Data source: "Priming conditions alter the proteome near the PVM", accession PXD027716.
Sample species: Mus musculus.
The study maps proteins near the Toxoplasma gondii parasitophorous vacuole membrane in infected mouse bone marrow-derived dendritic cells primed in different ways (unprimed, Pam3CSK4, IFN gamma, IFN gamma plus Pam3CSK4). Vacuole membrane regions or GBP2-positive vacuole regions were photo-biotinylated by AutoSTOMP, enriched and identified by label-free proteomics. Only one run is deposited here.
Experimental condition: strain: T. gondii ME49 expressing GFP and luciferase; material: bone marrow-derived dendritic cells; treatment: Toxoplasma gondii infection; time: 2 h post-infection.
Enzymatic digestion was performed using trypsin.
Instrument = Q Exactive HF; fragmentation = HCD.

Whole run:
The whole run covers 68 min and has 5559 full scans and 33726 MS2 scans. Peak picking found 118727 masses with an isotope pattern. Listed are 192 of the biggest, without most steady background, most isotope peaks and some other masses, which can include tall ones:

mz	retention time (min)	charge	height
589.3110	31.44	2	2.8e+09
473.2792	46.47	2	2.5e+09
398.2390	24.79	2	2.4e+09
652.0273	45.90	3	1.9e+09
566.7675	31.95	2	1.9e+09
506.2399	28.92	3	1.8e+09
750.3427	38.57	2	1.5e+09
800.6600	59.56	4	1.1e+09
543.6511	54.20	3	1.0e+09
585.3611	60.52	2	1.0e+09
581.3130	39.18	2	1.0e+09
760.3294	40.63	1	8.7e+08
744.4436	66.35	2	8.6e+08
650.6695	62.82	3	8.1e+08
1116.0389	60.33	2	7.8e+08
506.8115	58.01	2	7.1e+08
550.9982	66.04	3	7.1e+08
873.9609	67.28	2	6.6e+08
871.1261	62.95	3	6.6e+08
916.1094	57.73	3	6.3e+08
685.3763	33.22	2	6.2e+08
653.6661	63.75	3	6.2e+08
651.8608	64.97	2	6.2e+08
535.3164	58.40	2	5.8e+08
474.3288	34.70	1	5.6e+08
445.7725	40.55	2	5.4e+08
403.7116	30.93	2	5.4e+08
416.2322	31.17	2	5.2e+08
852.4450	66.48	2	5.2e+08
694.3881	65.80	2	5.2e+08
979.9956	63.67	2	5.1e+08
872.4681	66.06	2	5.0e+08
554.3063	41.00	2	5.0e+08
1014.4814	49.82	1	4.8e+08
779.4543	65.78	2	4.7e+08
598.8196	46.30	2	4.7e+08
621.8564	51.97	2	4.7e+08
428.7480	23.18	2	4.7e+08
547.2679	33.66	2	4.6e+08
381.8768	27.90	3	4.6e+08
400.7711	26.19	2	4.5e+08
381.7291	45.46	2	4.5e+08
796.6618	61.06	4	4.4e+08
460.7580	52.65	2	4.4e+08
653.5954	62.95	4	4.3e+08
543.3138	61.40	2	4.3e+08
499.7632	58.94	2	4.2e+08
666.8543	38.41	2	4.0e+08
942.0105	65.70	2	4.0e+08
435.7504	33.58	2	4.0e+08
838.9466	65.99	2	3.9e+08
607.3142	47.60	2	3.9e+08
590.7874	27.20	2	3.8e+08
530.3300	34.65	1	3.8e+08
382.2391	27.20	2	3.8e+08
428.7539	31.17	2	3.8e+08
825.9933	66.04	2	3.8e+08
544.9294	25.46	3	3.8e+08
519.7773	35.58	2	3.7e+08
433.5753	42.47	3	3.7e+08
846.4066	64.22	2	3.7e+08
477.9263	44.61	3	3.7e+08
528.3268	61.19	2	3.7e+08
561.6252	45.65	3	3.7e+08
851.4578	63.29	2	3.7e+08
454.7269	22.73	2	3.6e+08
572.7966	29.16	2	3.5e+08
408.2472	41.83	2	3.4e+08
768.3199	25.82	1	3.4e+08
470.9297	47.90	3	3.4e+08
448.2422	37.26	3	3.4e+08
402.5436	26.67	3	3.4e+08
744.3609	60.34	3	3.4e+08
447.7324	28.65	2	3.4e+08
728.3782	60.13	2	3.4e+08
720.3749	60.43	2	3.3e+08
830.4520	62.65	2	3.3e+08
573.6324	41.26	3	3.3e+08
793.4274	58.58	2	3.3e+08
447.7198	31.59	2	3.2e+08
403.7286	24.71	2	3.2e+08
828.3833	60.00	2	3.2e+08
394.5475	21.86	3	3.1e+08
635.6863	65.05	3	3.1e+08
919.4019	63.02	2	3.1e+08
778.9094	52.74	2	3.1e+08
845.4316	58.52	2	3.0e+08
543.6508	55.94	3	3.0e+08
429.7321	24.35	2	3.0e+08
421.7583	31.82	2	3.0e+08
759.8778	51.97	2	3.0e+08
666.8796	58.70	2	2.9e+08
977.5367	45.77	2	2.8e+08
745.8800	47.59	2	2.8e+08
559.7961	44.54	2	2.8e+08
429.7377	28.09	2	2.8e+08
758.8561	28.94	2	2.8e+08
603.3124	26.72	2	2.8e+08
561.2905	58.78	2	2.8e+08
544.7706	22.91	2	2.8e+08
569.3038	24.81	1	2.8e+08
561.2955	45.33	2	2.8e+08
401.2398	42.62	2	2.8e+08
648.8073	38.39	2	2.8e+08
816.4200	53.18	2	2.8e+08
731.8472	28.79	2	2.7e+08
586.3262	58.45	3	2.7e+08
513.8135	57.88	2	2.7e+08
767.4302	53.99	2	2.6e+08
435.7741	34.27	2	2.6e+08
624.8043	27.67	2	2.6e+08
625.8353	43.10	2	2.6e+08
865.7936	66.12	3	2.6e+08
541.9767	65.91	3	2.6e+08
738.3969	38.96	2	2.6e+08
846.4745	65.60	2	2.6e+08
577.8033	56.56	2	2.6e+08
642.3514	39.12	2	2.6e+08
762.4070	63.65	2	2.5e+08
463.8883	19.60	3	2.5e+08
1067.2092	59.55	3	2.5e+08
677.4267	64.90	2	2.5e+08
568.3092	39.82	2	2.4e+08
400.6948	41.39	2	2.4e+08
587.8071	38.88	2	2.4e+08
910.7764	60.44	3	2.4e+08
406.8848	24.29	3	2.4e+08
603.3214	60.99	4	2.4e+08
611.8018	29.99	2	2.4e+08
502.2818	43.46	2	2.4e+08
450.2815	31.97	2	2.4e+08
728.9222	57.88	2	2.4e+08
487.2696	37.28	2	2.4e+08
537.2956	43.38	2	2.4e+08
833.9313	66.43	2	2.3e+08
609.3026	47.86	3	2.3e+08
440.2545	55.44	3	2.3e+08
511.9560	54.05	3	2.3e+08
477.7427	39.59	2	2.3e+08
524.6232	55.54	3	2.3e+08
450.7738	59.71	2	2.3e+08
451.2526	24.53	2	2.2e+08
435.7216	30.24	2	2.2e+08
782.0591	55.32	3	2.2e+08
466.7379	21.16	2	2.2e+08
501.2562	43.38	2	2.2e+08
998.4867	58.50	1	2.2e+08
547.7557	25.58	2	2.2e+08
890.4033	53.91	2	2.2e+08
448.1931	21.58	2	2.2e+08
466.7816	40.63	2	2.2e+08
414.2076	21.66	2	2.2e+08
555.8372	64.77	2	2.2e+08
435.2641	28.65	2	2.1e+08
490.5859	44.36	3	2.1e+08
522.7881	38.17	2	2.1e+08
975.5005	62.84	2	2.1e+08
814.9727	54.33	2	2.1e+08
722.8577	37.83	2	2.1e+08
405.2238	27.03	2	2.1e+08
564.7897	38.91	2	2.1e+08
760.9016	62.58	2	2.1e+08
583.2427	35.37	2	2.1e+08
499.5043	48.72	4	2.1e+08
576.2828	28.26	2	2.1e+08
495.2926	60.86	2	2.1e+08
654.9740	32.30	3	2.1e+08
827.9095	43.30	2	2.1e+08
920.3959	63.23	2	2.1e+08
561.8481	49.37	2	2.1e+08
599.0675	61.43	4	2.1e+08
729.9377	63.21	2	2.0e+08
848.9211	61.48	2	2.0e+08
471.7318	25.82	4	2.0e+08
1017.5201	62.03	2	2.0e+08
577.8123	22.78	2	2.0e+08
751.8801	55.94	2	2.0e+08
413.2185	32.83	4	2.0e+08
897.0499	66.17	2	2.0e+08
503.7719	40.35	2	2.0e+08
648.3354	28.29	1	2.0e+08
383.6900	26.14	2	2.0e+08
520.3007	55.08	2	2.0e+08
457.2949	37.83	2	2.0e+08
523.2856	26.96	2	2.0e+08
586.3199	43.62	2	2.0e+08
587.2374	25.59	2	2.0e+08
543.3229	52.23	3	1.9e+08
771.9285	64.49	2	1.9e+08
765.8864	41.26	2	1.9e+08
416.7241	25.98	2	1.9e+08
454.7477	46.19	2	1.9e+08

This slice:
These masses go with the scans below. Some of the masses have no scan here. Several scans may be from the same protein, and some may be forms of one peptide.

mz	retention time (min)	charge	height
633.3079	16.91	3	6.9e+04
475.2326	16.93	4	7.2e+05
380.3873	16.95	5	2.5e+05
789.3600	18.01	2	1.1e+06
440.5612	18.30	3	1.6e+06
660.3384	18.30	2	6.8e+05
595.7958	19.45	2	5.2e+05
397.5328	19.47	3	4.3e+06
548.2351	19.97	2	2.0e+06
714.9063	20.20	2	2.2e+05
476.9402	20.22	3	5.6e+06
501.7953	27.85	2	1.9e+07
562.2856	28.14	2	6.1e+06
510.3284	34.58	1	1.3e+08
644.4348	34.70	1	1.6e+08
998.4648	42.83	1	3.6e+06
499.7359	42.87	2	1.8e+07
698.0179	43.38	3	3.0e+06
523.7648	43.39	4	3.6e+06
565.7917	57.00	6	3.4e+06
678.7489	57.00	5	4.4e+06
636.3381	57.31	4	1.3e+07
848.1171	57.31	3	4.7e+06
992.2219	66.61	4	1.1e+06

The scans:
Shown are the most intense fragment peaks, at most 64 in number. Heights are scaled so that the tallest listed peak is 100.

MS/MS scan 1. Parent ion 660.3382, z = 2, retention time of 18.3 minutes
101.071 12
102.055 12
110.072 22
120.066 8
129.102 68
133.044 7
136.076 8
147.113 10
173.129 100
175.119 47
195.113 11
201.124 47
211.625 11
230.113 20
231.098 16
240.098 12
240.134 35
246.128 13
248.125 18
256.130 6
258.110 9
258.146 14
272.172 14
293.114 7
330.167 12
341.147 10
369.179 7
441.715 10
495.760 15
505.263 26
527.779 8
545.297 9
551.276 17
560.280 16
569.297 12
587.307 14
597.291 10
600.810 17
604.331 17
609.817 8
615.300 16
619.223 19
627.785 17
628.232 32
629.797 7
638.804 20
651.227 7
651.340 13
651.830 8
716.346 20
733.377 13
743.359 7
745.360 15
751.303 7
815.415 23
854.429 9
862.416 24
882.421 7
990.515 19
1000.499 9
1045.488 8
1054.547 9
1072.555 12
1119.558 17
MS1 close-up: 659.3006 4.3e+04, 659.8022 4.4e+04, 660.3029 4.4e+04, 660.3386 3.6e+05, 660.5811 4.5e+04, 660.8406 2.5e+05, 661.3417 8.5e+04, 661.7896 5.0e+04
Peaks accounted for: [(120.066, "y1 +T"), (248.125, "y2 +Q"), (505.263, "y4 +KE"), (604.331, "y5 +V"), (733.377, "y6 +E"), (862.416, "y7 +E"), (990.515, "y8 +K"), (495.760, "y8++"), (1119.558, "y9 +E"), (560.280, "y9++"), (201.124, "b2 +SI"), (330.167, "b3 +E"), (587.307, "b5 +KE"), (716.346, "b6 +E"), (815.415, "b7 +V"), (1072.555, "b9 +KE"), (600.810, "b10++ +Q"), (102.055, "y1-H2O"), (230.113, "y2-H2O"), (231.098, "y2-NH3"), (551.276, "y9-H2O++"), (569.297, "b5-H2O"), (1054.547, "b9-H2O"), (527.779, "b9-H2O++"), (173.129, "a2"), (651.340, "p-H2O++"), (651.830, "p-NH3++"), (240.098, "internal EQ-H2O"), (240.134, "internal EK-H2O"), (258.110, "internal EQ"), (258.146, "internal EK"), (101.071, "imm. Q")]
Top hit: SIEKEEVKEQT - 99%

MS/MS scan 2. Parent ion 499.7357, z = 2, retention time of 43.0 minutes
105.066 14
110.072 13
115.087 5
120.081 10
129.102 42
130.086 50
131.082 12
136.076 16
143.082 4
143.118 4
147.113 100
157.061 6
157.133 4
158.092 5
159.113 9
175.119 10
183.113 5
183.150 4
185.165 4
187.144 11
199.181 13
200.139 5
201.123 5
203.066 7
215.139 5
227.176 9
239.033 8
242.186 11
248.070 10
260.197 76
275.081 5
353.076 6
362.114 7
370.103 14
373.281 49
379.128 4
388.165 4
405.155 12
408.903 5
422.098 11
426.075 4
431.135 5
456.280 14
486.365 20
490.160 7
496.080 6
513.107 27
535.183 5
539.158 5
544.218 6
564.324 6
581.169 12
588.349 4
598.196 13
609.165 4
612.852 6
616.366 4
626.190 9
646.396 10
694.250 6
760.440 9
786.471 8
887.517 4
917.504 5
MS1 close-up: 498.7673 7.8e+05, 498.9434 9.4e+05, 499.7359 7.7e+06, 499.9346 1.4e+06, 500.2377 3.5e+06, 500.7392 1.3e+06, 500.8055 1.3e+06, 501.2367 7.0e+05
Peaks accounted for: [(147.113, "y1 +K"), (260.197, "y2 +L"), (373.281, "y3 +L"), (486.365, "y4 +L"), (646.396, "y5 +C[Carbamidomethyl]"), (760.440, "y6 +N"), (239.033, "b2 +SC[Trioxidation]"), (353.076, "b3 +N"), (513.107, "b4 +C[Carbamidomethyl]"), (626.190, "b5 +L"), (129.102, "y1-H2O"), (130.086, "y1-NH3"), (242.186, "y2-H2O"), (496.080, "b4-NH3"), (609.165, "b5-NH3"), (598.196, "a5"), (199.181, "internal LL-CO"), (227.176, "internal LL"), (275.081, "internal NC[Carbamidomethyl]"), (388.165, "internal NC[Carbamidomethyl]L"), (426.075, "internal C[Trioxidation]NC[Carbamidomethyl]"), (539.158, "internal C[Trioxidation]NC[Carbamidomethyl]L")]
Top hit: SC[Trioxidation]NC[Carbamidomethyl]LLLK - 90%

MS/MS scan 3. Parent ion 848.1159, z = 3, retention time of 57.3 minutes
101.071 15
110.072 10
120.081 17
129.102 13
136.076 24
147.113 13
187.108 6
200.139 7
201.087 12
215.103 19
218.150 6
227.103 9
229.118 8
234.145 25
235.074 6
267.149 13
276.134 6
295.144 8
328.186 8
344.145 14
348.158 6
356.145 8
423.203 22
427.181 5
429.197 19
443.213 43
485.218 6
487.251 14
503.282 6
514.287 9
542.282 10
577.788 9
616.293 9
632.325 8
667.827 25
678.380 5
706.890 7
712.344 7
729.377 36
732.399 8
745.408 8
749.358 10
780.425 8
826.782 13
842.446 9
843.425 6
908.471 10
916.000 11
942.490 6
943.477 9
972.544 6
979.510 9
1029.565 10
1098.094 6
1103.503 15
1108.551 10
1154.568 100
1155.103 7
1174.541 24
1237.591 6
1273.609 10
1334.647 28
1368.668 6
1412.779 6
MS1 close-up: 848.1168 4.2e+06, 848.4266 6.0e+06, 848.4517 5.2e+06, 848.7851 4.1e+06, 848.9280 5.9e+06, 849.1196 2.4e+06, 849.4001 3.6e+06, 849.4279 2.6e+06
Peaks accounted for: [(147.113, "y1 +K"), (234.145, "y2 +S"), (678.380, "y12++"), (1412.779, "y13 +G"), (706.890, "y13++"), (780.425, "y14++ +F"), (916.000, "y17++ +ATV"), (972.544, "y18++ +L"), (1029.565, "y19++ +N"), (1098.094, "y20++ +H"), (732.399, "y20+++"), (235.074, "b2 +M[Oxidation]S"), (348.158, "b3 +L"), (485.218, "b4 +H"), (712.344, "b6 +NL"), (1155.103, "b21++"), (129.102, "y1-H2O"), (1368.668, "b13-NH3"), (826.782, "p-CH4SO+++"), (842.446, "p-NH3+++"), (110.072, "imm. H"), (120.081, "imm. F")]
Top hit: M[Oxidation]SLHNLATVFGPTLLRPSEVESK - 90%

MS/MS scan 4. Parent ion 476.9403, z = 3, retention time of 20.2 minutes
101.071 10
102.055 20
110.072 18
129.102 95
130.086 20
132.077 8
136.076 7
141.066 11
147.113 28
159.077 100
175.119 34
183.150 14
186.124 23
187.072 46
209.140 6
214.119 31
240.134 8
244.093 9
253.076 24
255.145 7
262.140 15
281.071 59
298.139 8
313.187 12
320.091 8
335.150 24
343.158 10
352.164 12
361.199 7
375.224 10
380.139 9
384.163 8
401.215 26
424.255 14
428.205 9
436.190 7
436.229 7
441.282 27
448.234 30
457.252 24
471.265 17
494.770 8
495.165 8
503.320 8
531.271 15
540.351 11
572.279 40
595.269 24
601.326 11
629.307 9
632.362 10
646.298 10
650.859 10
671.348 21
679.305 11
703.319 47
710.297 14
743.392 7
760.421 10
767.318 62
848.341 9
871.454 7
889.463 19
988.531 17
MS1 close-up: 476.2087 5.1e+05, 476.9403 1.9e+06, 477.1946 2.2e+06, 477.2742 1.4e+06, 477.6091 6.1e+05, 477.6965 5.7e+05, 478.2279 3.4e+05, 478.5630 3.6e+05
Peaks accounted for: [(147.113, "y1 +K"), (262.140, "y2 +D"), (375.224, "y3 +I"), (503.320, "y4 +K"), (632.362, "y5 +E"), (760.421, "y6 +Q"), (889.463, "y7 +E"), (988.531, "y8 +V"), (494.770, "y8++"), (601.326, "y10++ +NV"), (650.859, "y11++ +V"), (441.282, "b4"), (540.351, "b5 +V"), (129.102, "y1-H2O"), (130.086, "y1-NH3"), (743.392, "y6-NH3"), (871.454, "y7-H2O"), (436.229, "y7-H2O++"), (424.255, "b4-NH3"), (471.265, "p-NH3+++"), (313.187, "internal VNV"), (101.071, "imm. Q"), (102.055, "imm. E")]
Top hit: KVNVVEQEKIDK - 99%
Probably mixed in: DAGDM[Oxidation]LC[Carbamidomethyl]R (2+, m/z 477.19): y1 175.119, b2 187.072, b3 244.093, y2 335.150, y3 448.234, y4 595.269, y5 710.297, y6 767.318

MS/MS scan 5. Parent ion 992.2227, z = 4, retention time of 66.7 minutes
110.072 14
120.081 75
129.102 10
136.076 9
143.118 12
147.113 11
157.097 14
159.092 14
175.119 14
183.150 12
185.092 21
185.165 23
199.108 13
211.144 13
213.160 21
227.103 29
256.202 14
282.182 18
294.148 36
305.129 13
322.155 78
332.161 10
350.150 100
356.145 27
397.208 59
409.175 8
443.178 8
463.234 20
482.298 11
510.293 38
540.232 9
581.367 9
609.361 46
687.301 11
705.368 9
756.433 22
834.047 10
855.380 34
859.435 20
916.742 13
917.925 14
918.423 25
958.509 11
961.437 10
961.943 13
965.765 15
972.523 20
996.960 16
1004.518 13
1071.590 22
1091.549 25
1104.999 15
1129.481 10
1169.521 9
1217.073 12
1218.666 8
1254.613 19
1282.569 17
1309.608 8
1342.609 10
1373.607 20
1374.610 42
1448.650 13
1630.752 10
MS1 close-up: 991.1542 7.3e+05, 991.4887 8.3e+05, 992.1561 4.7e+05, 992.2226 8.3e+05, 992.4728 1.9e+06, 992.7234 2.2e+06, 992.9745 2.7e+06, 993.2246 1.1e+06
Peaks accounted for: [(147.113, "y1 +K"), (294.148, "y2 +M[Oxidation]"), (409.175, "y3 +D"), (1129.481, "y9"), (1373.607, "y11 +PF"), (687.301, "y11++"), (917.925, "y15++"), (961.437, "y16++ +S"), (996.960, "y17++ +A"), (1104.999, "y19++ +SE"), (1169.521, "y20++ +E"), (1282.569, "y22++ +PE"), (855.380, "y22+++"), (1374.610, "y24++ +PS"), (916.742, "y24+++"), (965.765, "y25+++ +F"), (350.150, "b2 +WY"), (463.234, "b3 +I"), (859.435, "b7"), (972.523, "b8 +L"), (1071.590, "b9 +V"), (1218.666, "b10 +F"), (129.102, "y1-H2O"), (1309.608, "y11-CH4SO"), (1342.609, "y24-CH4SO++"), (322.155, "a2"), (157.097, "internal PS-CO"), (183.150, "internal IP-CO"), (185.092, "internal PS"), (185.165, "internal LV-CO"), (199.108, "internal PE-CO"), (211.144, "internal IP"), (213.160, "internal LV"), (227.103, "internal PE"), (282.182, "internal PLA"), (332.161, "internal FPS"), (356.145, "internal PEE"), (397.208, "internal PLAD"), (443.178, "internal SPEE"), (510.293, "internal PLADL"), (540.232, "internal PSPEE"), (609.361, "internal PLADLV"), (110.072, "imm. H"), (120.081, "imm. F"), (136.076, "imm. Y"), (159.092, "imm. W"), (918.423, "y15++ isotope"), (961.943, "y16++ isotope")]
Top hit: WYIPLADLVFPSPEESEASPQVHPFPDHELEDM[Oxidation]K - 99%

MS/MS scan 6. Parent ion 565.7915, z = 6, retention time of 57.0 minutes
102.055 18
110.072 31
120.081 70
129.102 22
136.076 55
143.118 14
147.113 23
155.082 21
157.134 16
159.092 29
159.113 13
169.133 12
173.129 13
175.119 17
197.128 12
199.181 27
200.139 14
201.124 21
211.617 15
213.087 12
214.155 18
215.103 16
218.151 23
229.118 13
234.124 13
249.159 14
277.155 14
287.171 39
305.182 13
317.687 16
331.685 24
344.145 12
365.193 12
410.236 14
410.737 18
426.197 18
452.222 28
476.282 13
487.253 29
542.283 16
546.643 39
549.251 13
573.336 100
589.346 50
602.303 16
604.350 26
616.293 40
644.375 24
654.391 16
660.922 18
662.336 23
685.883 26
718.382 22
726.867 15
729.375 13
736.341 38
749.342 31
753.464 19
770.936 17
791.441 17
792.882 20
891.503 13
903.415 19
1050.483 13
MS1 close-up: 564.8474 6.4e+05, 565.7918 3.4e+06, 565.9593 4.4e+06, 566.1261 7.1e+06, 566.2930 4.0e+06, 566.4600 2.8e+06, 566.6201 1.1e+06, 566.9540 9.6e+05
Peaks accounted for: [(147.113, "y1 +K"), (218.151, "y2 +A"), (305.182, "y3 +S"), (654.391, "y6 +IVH"), (753.464, "y7 +V"), (604.350, "y11++"), (685.883, "y12++ +Y"), (770.936, "y14++ +GL"), (546.643, "y15+++ +P"), (201.124, "b2 +TV"), (452.222, "b4 +HN"), (331.685, "b6++ +IP"), (129.102, "y1-H2O"), (200.139, "y2-H2O"), (287.171, "y3-H2O"), (173.129, "a2"), (365.193, "internal HNI"), (102.055, "imm. E"), (110.072, "imm. H"), (120.081, "imm. F"), (136.076, "imm. Y")]
Top hit: TVHNIPVTSNKDDDESPGLYGFLHVIVHSAK - 90%

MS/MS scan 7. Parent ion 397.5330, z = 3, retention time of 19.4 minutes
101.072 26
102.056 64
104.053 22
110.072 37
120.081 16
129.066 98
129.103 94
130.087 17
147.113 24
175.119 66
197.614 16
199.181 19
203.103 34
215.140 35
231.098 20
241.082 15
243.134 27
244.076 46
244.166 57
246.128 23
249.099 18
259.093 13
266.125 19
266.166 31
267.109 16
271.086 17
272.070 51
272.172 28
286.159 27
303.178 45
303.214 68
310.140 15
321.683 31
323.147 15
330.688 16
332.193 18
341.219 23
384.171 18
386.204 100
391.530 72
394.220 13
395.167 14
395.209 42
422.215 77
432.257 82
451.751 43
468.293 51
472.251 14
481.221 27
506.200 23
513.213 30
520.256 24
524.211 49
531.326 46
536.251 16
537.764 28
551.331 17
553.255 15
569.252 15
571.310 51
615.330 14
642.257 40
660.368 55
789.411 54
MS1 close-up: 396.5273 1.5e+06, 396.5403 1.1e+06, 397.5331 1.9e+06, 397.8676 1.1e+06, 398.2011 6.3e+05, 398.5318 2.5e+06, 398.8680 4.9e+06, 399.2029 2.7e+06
Peaks accounted for: [(175.119, "y1 +R"), (303.214, "y2 +K"), (432.257, "y3 +E"), (531.326, "y4 +V"), (266.166, "y4++"), (660.368, "y5 +E"), (330.688, "y5++"), (789.411, "y6 +E"), (395.209, "y6++"), (451.751, "y7++ +I"), (321.683, "y5-H2O++"), (386.204, "y6-H2O++"), (271.086, "b2-H2O"), (272.070, "b2-NH3"), (384.171, "b3-H2O"), (513.213, "b4-H2O"), (642.257, "b5-H2O"), (101.072, "a1"), (391.530, "p-H2O+++"), (102.056, "imm. E")]
Top hit: QC[Carbamidomethyl]IEEVEKR - 99%

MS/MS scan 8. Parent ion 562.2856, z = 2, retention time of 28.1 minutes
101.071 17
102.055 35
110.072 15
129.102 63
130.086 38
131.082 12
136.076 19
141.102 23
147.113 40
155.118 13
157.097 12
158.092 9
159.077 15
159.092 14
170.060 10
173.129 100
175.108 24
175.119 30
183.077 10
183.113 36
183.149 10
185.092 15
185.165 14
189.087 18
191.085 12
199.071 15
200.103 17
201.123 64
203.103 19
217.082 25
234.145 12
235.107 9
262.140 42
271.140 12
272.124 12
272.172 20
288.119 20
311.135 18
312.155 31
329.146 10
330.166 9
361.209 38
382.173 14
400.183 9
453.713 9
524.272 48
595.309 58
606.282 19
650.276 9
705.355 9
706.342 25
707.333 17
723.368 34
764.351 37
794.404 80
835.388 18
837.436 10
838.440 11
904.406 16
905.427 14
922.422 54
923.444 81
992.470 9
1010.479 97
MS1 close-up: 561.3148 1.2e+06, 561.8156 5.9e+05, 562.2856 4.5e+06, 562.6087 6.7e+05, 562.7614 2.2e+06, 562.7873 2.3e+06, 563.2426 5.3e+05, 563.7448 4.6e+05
Peaks accounted for: [(147.113, "y1 +K"), (262.140, "y2 +D"), (361.209, "y3 +V"), (524.272, "y4 +Y"), (595.309, "y5 +A"), (723.368, "y6 +Q"), (794.404, "y7 +A"), (923.444, "y8 +E"), (1010.479, "y9 +S"), (201.123, "b2 +LS"), (330.166, "b3 +E"), (129.102, "y1-H2O"), (130.086, "y1-NH3"), (705.355, "y6-H2O"), (706.342, "y6-NH3"), (453.713, "y8-NH3++"), (992.470, "y9-H2O"), (183.113, "b2-H2O"), (312.155, "b3-H2O"), (173.129, "a2"), (189.087, "internal SE-CO"), (199.071, "internal SE-H2O"), (200.103, "internal AQ"), (217.082, "internal SE"), (235.107, "internal AY"), (271.140, "internal AQA"), (288.119, "internal SEA"), (311.135, "internal EAQ-H2O"), (329.146, "internal EAQ"), (400.183, "internal EAQA"), (101.071, "imm. Q"), (102.055, "imm. E"), (136.076, "imm. Y")]
Top hit: LSEAQAYVDK - 99%

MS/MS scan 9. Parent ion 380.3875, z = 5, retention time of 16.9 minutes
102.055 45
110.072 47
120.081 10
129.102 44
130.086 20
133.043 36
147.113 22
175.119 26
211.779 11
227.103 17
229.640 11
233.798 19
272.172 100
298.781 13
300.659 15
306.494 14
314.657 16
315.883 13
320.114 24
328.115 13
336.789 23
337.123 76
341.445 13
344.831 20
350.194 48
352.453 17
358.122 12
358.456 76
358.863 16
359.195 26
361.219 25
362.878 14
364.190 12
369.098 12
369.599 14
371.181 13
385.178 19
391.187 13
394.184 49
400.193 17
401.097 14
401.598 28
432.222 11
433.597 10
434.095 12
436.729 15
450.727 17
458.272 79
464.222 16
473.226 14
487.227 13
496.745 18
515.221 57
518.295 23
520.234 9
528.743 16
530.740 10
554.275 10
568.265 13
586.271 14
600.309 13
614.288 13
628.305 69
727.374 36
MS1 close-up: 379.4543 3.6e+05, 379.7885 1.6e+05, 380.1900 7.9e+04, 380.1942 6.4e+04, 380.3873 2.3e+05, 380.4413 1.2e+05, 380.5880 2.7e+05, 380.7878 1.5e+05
Peaks accounted for: [(147.113, "y1 +K"), (473.226, "y7++"), (586.271, "y9++ +PE"), (391.187, "y9+++"), (628.305, "b5"), (314.657, "b5++"), (727.374, "b6 +V"), (364.190, "b6++"), (129.102, "y1-H2O"), (130.086, "y1-NH3"), (400.193, "y6-NH3++"), (464.222, "y7-H2O++"), (528.743, "y8-H2O++"), (554.275, "y9-CH4SO++"), (600.309, "a5"), (102.055, "imm. E"), (110.072, "imm. H")]
Top hit: IDRNEVPEEQEHM[Oxidation]KK - 90%

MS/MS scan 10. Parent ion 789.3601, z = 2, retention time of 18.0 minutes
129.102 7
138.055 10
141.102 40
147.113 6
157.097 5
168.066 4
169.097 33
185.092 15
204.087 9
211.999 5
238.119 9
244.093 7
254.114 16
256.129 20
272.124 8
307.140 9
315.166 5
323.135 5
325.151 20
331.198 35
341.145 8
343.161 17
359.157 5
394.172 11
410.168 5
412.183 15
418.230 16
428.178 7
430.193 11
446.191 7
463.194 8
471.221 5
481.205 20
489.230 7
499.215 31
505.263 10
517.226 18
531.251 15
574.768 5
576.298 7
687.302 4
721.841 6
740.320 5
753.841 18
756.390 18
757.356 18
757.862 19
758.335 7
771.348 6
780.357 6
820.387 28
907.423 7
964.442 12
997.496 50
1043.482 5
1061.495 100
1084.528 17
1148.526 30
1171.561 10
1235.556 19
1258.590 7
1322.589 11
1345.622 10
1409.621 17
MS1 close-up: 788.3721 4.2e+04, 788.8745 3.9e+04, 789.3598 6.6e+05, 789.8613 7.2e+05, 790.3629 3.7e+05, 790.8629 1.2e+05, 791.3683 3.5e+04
Peaks accounted for: [(147.113, "y1 +K"), (331.198, "y3 +PS"), (418.230, "y4 +S"), (505.263, "y5 +S"), (576.298, "y6 +A"), (820.387, "y8 +PM[Oxidation]"), (907.423, "y9 +S"), (964.442, "y10 +G"), (1061.495, "y11 +P"), (531.251, "y11++"), (1148.526, "y12 +S"), (574.768, "y12++"), (1235.556, "y13 +S"), (1322.589, "y14 +S"), (1409.621, "y15 +S"), (753.841, "y16++ +P"), (169.097, "b2 +AP"), (256.129, "b3 +S"), (343.161, "b4 +S"), (430.193, "b5 +S"), (517.226, "b6 +S"), (758.335, "b9 +PGS"), (129.102, "y1-H2O"), (756.390, "y8-CH4SO"), (997.496, "y11-CH4SO"), (1043.482, "y11-H2O"), (1084.528, "y12-CH4SO"), (1171.561, "y13-CH4SO"), (1258.590, "y14-CH4SO"), (1345.622, "y15-CH4SO"), (721.841, "y16-CH4SO++"), (238.119, "b3-H2O"), (325.151, "b4-H2O"), (412.183, "b5-H2O"), (499.215, "b6-H2O"), (740.320, "b9-H2O"), (141.102, "a2"), (315.166, "a4"), (489.230, "a6"), (757.356, "p-CH4SO++"), (780.357, "p-H2O++"), (157.097, "internal PS-CO"), (185.092, "internal PS"), (254.114, "internal PSS-H2O"), (272.124, "internal PSS"), (359.157, "internal PSSS"), (446.191, "internal PSSSS"), (757.862, "p-CH4SO++ isotope")]
Top hit: APSSSSPGSPM[Oxidation]ASSPSK - 99%

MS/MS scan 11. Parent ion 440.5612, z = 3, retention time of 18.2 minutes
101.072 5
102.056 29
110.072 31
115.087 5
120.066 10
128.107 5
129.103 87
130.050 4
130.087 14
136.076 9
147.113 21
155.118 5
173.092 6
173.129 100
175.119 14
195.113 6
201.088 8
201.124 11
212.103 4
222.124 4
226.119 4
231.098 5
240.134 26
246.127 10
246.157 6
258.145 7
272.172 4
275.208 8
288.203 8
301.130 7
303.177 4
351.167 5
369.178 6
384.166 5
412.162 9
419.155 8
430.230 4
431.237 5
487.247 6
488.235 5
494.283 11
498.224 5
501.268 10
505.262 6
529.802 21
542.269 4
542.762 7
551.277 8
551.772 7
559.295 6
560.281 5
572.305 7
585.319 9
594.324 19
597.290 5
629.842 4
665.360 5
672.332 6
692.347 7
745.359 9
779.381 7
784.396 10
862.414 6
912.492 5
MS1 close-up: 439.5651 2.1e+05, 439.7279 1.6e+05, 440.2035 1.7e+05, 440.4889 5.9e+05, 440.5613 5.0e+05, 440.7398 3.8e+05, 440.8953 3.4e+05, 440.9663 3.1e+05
The same neutral mass as scan 1, at another charge and at about the same time. Shared peaks include that scan's b2, y1, y4, y7 and y9++.
Peaks accounted for: [(120.066, "y1 +T"), (505.262, "y4 +KEQ"), (862.414, "y7 +EEV"), (560.281, "y9++ +EK"), (201.124, "b2 +SI"), (102.056, "y1-H2O"), (231.098, "y2-NH3"), (487.247, "y4-H2O"), (488.235, "y4-NH3"), (551.277, "y9-H2O++"), (551.772, "y9-NH3++"), (173.129, "a2"), (101.072, "imm. Q")]
Top hit: SIEKEEVKEQT - 90%

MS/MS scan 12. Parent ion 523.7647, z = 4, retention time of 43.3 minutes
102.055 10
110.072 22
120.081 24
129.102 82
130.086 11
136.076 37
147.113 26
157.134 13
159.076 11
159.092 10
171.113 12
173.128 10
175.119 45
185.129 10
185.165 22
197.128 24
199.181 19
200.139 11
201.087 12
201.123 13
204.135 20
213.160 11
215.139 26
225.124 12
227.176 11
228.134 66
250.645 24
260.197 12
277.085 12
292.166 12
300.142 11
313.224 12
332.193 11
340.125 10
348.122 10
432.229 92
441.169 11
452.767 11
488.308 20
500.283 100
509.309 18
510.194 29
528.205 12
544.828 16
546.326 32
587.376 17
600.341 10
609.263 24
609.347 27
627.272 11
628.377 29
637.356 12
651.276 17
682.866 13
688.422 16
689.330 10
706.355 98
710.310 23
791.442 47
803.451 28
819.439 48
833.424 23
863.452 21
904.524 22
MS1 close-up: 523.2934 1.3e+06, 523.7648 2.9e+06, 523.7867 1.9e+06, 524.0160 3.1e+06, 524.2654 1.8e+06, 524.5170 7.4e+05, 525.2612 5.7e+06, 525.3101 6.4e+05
Peaks accounted for: [(175.119, "y1 +R"), (500.283, "y4 +PID"), (250.645, "y4++"), (628.377, "y5 +K"), (791.442, "y6 +Y"), (904.524, "y7 +L"), (452.767, "y7++"), (509.309, "y8++ +L"), (544.828, "y9++ +A"), (609.347, "y10++ +E"), (682.866, "y11++ +M[Oxidation]"), (340.125, "b3 +DSH"), (441.169, "b4 +T"), (528.205, "b5 +S"), (627.272, "b6 +V"), (600.341, "y10-H2O++"), (510.194, "b5-H2O"), (609.263, "b6-H2O"), (710.310, "b7-H2O"), (348.122, "internal M[Oxidation]EA"), (102.055, "imm. E"), (110.072, "imm. H"), (136.076, "imm. Y")]
Top hit: DSHTSVTM[Oxidation]EALLYKPIDR - 99%

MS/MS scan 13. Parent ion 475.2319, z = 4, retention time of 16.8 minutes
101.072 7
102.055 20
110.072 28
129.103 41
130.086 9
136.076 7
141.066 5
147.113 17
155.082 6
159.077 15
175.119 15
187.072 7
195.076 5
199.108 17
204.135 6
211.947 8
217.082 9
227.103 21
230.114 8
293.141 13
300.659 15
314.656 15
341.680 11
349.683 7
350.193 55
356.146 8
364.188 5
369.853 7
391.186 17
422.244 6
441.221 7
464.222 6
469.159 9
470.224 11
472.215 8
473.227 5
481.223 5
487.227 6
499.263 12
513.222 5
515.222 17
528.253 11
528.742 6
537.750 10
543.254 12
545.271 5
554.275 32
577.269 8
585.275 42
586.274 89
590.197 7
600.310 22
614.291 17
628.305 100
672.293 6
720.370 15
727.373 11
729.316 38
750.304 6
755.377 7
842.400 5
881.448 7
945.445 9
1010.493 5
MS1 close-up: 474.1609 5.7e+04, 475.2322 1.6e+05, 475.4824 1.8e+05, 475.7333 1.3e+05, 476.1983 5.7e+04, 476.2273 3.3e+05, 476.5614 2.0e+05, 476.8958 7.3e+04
The same neutral mass as scan 9, at another charge and at about the same time. Recurring here: scan 9's b5, b5++, b6, b6++, y1, y7++, y9++ and y9+++.
Peaks accounted for: [(147.113, "y1 +K"), (422.244, "y3 +M[Oxidation]K"), (945.445, "y7"), (473.227, "y7++"), (537.750, "y8++ +E"), (586.274, "y9++ +P"), (391.186, "y9+++"), (499.263, "b4"), (628.305, "b5 +E"), (314.656, "b5++"), (727.373, "b6 +V"), (364.188, "b6++"), (129.103, "y1-H2O"), (130.086, "y1-NH3"), (881.448, "y7-CH4SO"), (464.222, "y7-H2O++"), (1010.493, "y8-CH4SO"), (528.742, "y8-H2O++"), (554.275, "y9-CH4SO++"), (577.269, "y9-H2O++"), (600.310, "a5"), (356.146, "internal PEE"), (515.222, "internal DRNE"), (750.304, "internal PEEQEH"), (101.072, "imm. Q"), (102.055, "imm. E"), (110.072, "imm. H")]
Top hit: IDRNEVPEEQEHM[Oxidation]KK - 99%
Probably mixed in: DREAAEGLGSHER (3+, m/z 476.23): y1 175.119, y3 441.221, b4 472.215, y4 528.253, b5 543.254, y5 585.275, b6 672.293, b7 729.316, y7 755.377, b8 842.400

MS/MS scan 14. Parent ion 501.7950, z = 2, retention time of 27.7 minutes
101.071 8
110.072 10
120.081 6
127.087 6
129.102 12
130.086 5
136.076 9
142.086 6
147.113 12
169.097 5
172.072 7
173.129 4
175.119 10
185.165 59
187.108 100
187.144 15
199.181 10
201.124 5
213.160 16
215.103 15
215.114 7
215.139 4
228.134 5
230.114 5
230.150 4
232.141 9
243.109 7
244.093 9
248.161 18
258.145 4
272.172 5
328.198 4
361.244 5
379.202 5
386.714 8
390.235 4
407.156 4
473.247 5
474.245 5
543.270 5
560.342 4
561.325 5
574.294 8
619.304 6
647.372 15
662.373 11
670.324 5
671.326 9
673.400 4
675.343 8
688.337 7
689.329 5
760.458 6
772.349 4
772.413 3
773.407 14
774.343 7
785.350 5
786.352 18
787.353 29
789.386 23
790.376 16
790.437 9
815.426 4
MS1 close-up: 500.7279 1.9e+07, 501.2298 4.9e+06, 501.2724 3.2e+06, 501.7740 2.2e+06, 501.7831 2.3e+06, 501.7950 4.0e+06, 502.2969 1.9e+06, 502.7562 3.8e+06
Peaks accounted for: [(147.113, "y1 +K"), (248.161, "y2 +T"), (361.244, "y3 +L"), (561.325, "y5 +AE"), (662.373, "y6 +T"), (790.437, "y7 +Q"), (213.160, "b2 +LV"), (129.102, "y1-H2O"), (130.086, "y1-NH3"), (230.150, "y2-H2O"), (772.413, "y7-H2O"), (773.407, "y7-NH3"), (386.714, "y7-H2O++"), (185.165, "a2"), (101.071, "imm. Q")]
Top hit: LVQTAELTK - 99%

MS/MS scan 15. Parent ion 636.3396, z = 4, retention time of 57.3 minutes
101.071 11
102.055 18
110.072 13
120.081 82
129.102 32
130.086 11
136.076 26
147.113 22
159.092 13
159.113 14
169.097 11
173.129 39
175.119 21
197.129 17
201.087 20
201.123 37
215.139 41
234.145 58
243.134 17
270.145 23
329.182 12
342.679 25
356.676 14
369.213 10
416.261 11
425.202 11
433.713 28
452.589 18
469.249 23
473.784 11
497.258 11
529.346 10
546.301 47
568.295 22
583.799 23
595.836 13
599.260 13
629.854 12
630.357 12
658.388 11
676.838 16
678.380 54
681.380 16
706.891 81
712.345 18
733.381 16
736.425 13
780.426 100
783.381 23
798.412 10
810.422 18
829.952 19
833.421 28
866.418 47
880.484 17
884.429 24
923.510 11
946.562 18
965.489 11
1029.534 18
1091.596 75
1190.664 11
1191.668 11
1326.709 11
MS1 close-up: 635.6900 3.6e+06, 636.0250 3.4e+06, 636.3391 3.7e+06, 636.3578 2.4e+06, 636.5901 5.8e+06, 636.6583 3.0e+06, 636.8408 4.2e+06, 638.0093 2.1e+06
Same neutral mass as scan 3, in a different charge state and at about the same time. Recurring here: that scan's b6, y1, y2, y12++, y13++ and y14++.
Peaks accounted for: [(147.113, "y1 +K"), (234.145, "y2 +S"), (629.854, "y11++"), (678.380, "y12++ +P"), (452.589, "y12+++"), (706.891, "y13++ +G"), (780.426, "y14++ +F"), (829.952, "y15++ +V"), (880.484, "y16++ +T"), (599.260, "b5"), (712.345, "b6 +L"), (356.676, "b6++"), (783.381, "b7 +A"), (884.429, "b8 +T"), (129.102, "y1-H2O"), (130.086, "y1-NH3"), (866.418, "b8-H2O"), (433.713, "b8-H2O++"), (965.489, "b9-H2O"), (197.129, "internal TL-H2O"), (215.139, "internal TL"), (369.213, "internal GPTL"), (102.055, "imm. E"), (110.072, "imm. H"), (120.081, "imm. F"), (630.357, "y11++ isotope")]
Top hit: M[Oxidation]SLHNLATVFGPTLLRPSEVESK - 90%
Probably mixed in: ISSVQSIVPALEIANAHR (3+, m/z 635.69): y1 175.119, b2 201.123, y4 497.258, y5 568.295, y6 681.380, y7 810.422, y8 923.510, y10 1091.596, y11 1190.664

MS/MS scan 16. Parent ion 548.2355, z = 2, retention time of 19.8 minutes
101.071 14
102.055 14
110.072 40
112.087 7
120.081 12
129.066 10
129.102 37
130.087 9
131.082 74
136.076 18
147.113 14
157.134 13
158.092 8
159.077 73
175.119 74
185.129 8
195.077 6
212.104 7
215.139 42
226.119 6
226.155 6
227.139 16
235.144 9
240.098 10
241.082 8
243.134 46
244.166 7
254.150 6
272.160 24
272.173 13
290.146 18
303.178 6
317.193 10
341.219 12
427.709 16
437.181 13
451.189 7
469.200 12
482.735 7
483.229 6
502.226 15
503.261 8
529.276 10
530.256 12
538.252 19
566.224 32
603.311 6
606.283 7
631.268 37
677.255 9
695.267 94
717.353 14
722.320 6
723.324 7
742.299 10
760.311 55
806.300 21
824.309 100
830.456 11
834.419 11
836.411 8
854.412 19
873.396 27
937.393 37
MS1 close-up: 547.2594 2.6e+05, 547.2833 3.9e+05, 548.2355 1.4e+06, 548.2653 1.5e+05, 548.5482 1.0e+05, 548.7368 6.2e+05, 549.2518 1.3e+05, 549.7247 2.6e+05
Peaks accounted for: [(175.119, "y1 +R"), (566.224, "y4 +M[Oxidation]DE"), (695.267, "y5 +E"), (824.309, "y6 +E"), (272.160, "b3 +LSA"), (158.092, "y1-NH3"), (502.226, "y4-CH4SO"), (631.268, "y5-CH4SO"), (677.255, "y5-H2O"), (760.311, "y6-CH4SO"), (806.300, "y6-H2O"), (254.150, "b3-H2O"), (244.166, "a3"), (102.055, "imm. E"), (112.087, "imm. R-NH3")]
Top hit: LSAEEM[Oxidation]DER - 98%

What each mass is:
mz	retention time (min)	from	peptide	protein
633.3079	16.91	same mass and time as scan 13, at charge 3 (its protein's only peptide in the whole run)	IDRNEVPEEQEHM[Oxidation]KK	Agpat5 (rests on one peptide)
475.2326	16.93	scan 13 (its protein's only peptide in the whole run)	IDRNEVPEEQEHM[Oxidation]KK	Agpat5 (rests on one peptide)
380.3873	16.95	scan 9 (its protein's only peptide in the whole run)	IDRNEVPEEQEHM[Oxidation]KK	Agpat5 (rests on one peptide)
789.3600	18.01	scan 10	APSSSSPGSPM[Oxidation]ASSPSK	Gbf1
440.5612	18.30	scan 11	SIEKEEVKEQT	Ifit3
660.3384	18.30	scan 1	SIEKEEVKEQT	Ifit3
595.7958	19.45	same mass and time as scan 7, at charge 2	QC[Carbamidomethyl]IEEVEKR	Abr
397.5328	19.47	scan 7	QC[Carbamidomethyl]IEEVEKR	Abr
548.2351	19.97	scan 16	LSAEEM[Oxidation]DER	Iqgap2
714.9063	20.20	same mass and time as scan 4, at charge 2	KVNVVEQEKIDK	Eno1
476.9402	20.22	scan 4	KVNVVEQEKIDK	Eno1
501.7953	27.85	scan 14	LVQTAELTK	Gmfb (or a close relative)
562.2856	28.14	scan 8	LSEAQAYVDK	Ifit3
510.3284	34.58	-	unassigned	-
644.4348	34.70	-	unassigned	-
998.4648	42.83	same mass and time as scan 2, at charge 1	SC[Trioxidation]NC[Carbamidomethyl]LLLK	Eno1
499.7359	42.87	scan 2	SC[Trioxidation]NC[Carbamidomethyl]LLLK	Eno1
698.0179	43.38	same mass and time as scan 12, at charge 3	DSHTSVTM[Oxidation]EALLYKPIDR	Abr
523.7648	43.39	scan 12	DSHTSVTM[Oxidation]EALLYKPIDR	Abr
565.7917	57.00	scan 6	TVHNIPVTSNKDDDESPGLYGFLHVIVHSAK	Abr
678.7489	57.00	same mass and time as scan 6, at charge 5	TVHNIPVTSNKDDDESPGLYGFLHVIVHSAK	Abr
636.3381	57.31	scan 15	M[Oxidation]SLHNLATVFGPTLLRPSEVESK	Abr
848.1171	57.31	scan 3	M[Oxidation]SLHNLATVFGPTLLRPSEVESK	Abr
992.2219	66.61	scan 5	WYIPLADLVFPSPEESEASPQVHPFPDHELEDM[Oxidation]K	Abr

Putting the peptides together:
- Scans 1, 8 and 11: 2 peptides of Interferon-induced protein with tetratricopeptide repeats 3 (Ifit3, Q64345). These scans cover residues 110-119 and 393-403 of its 403 residues.
- Scans 2 and 4: 2 peptides of Alpha-enolase (Eno1, P17182). These scans cover residues 81-92 and 336-343 of its 434 residues.
- Scans 3, 5, 6, 7, 12 and 15: 5 peptides of Active breakpoint cluster region-related protein (Abr, Q5SSL4). These scans cover residues 225-242, 348-381, 484-514, 666-674 and 791-813 of its 859 residues.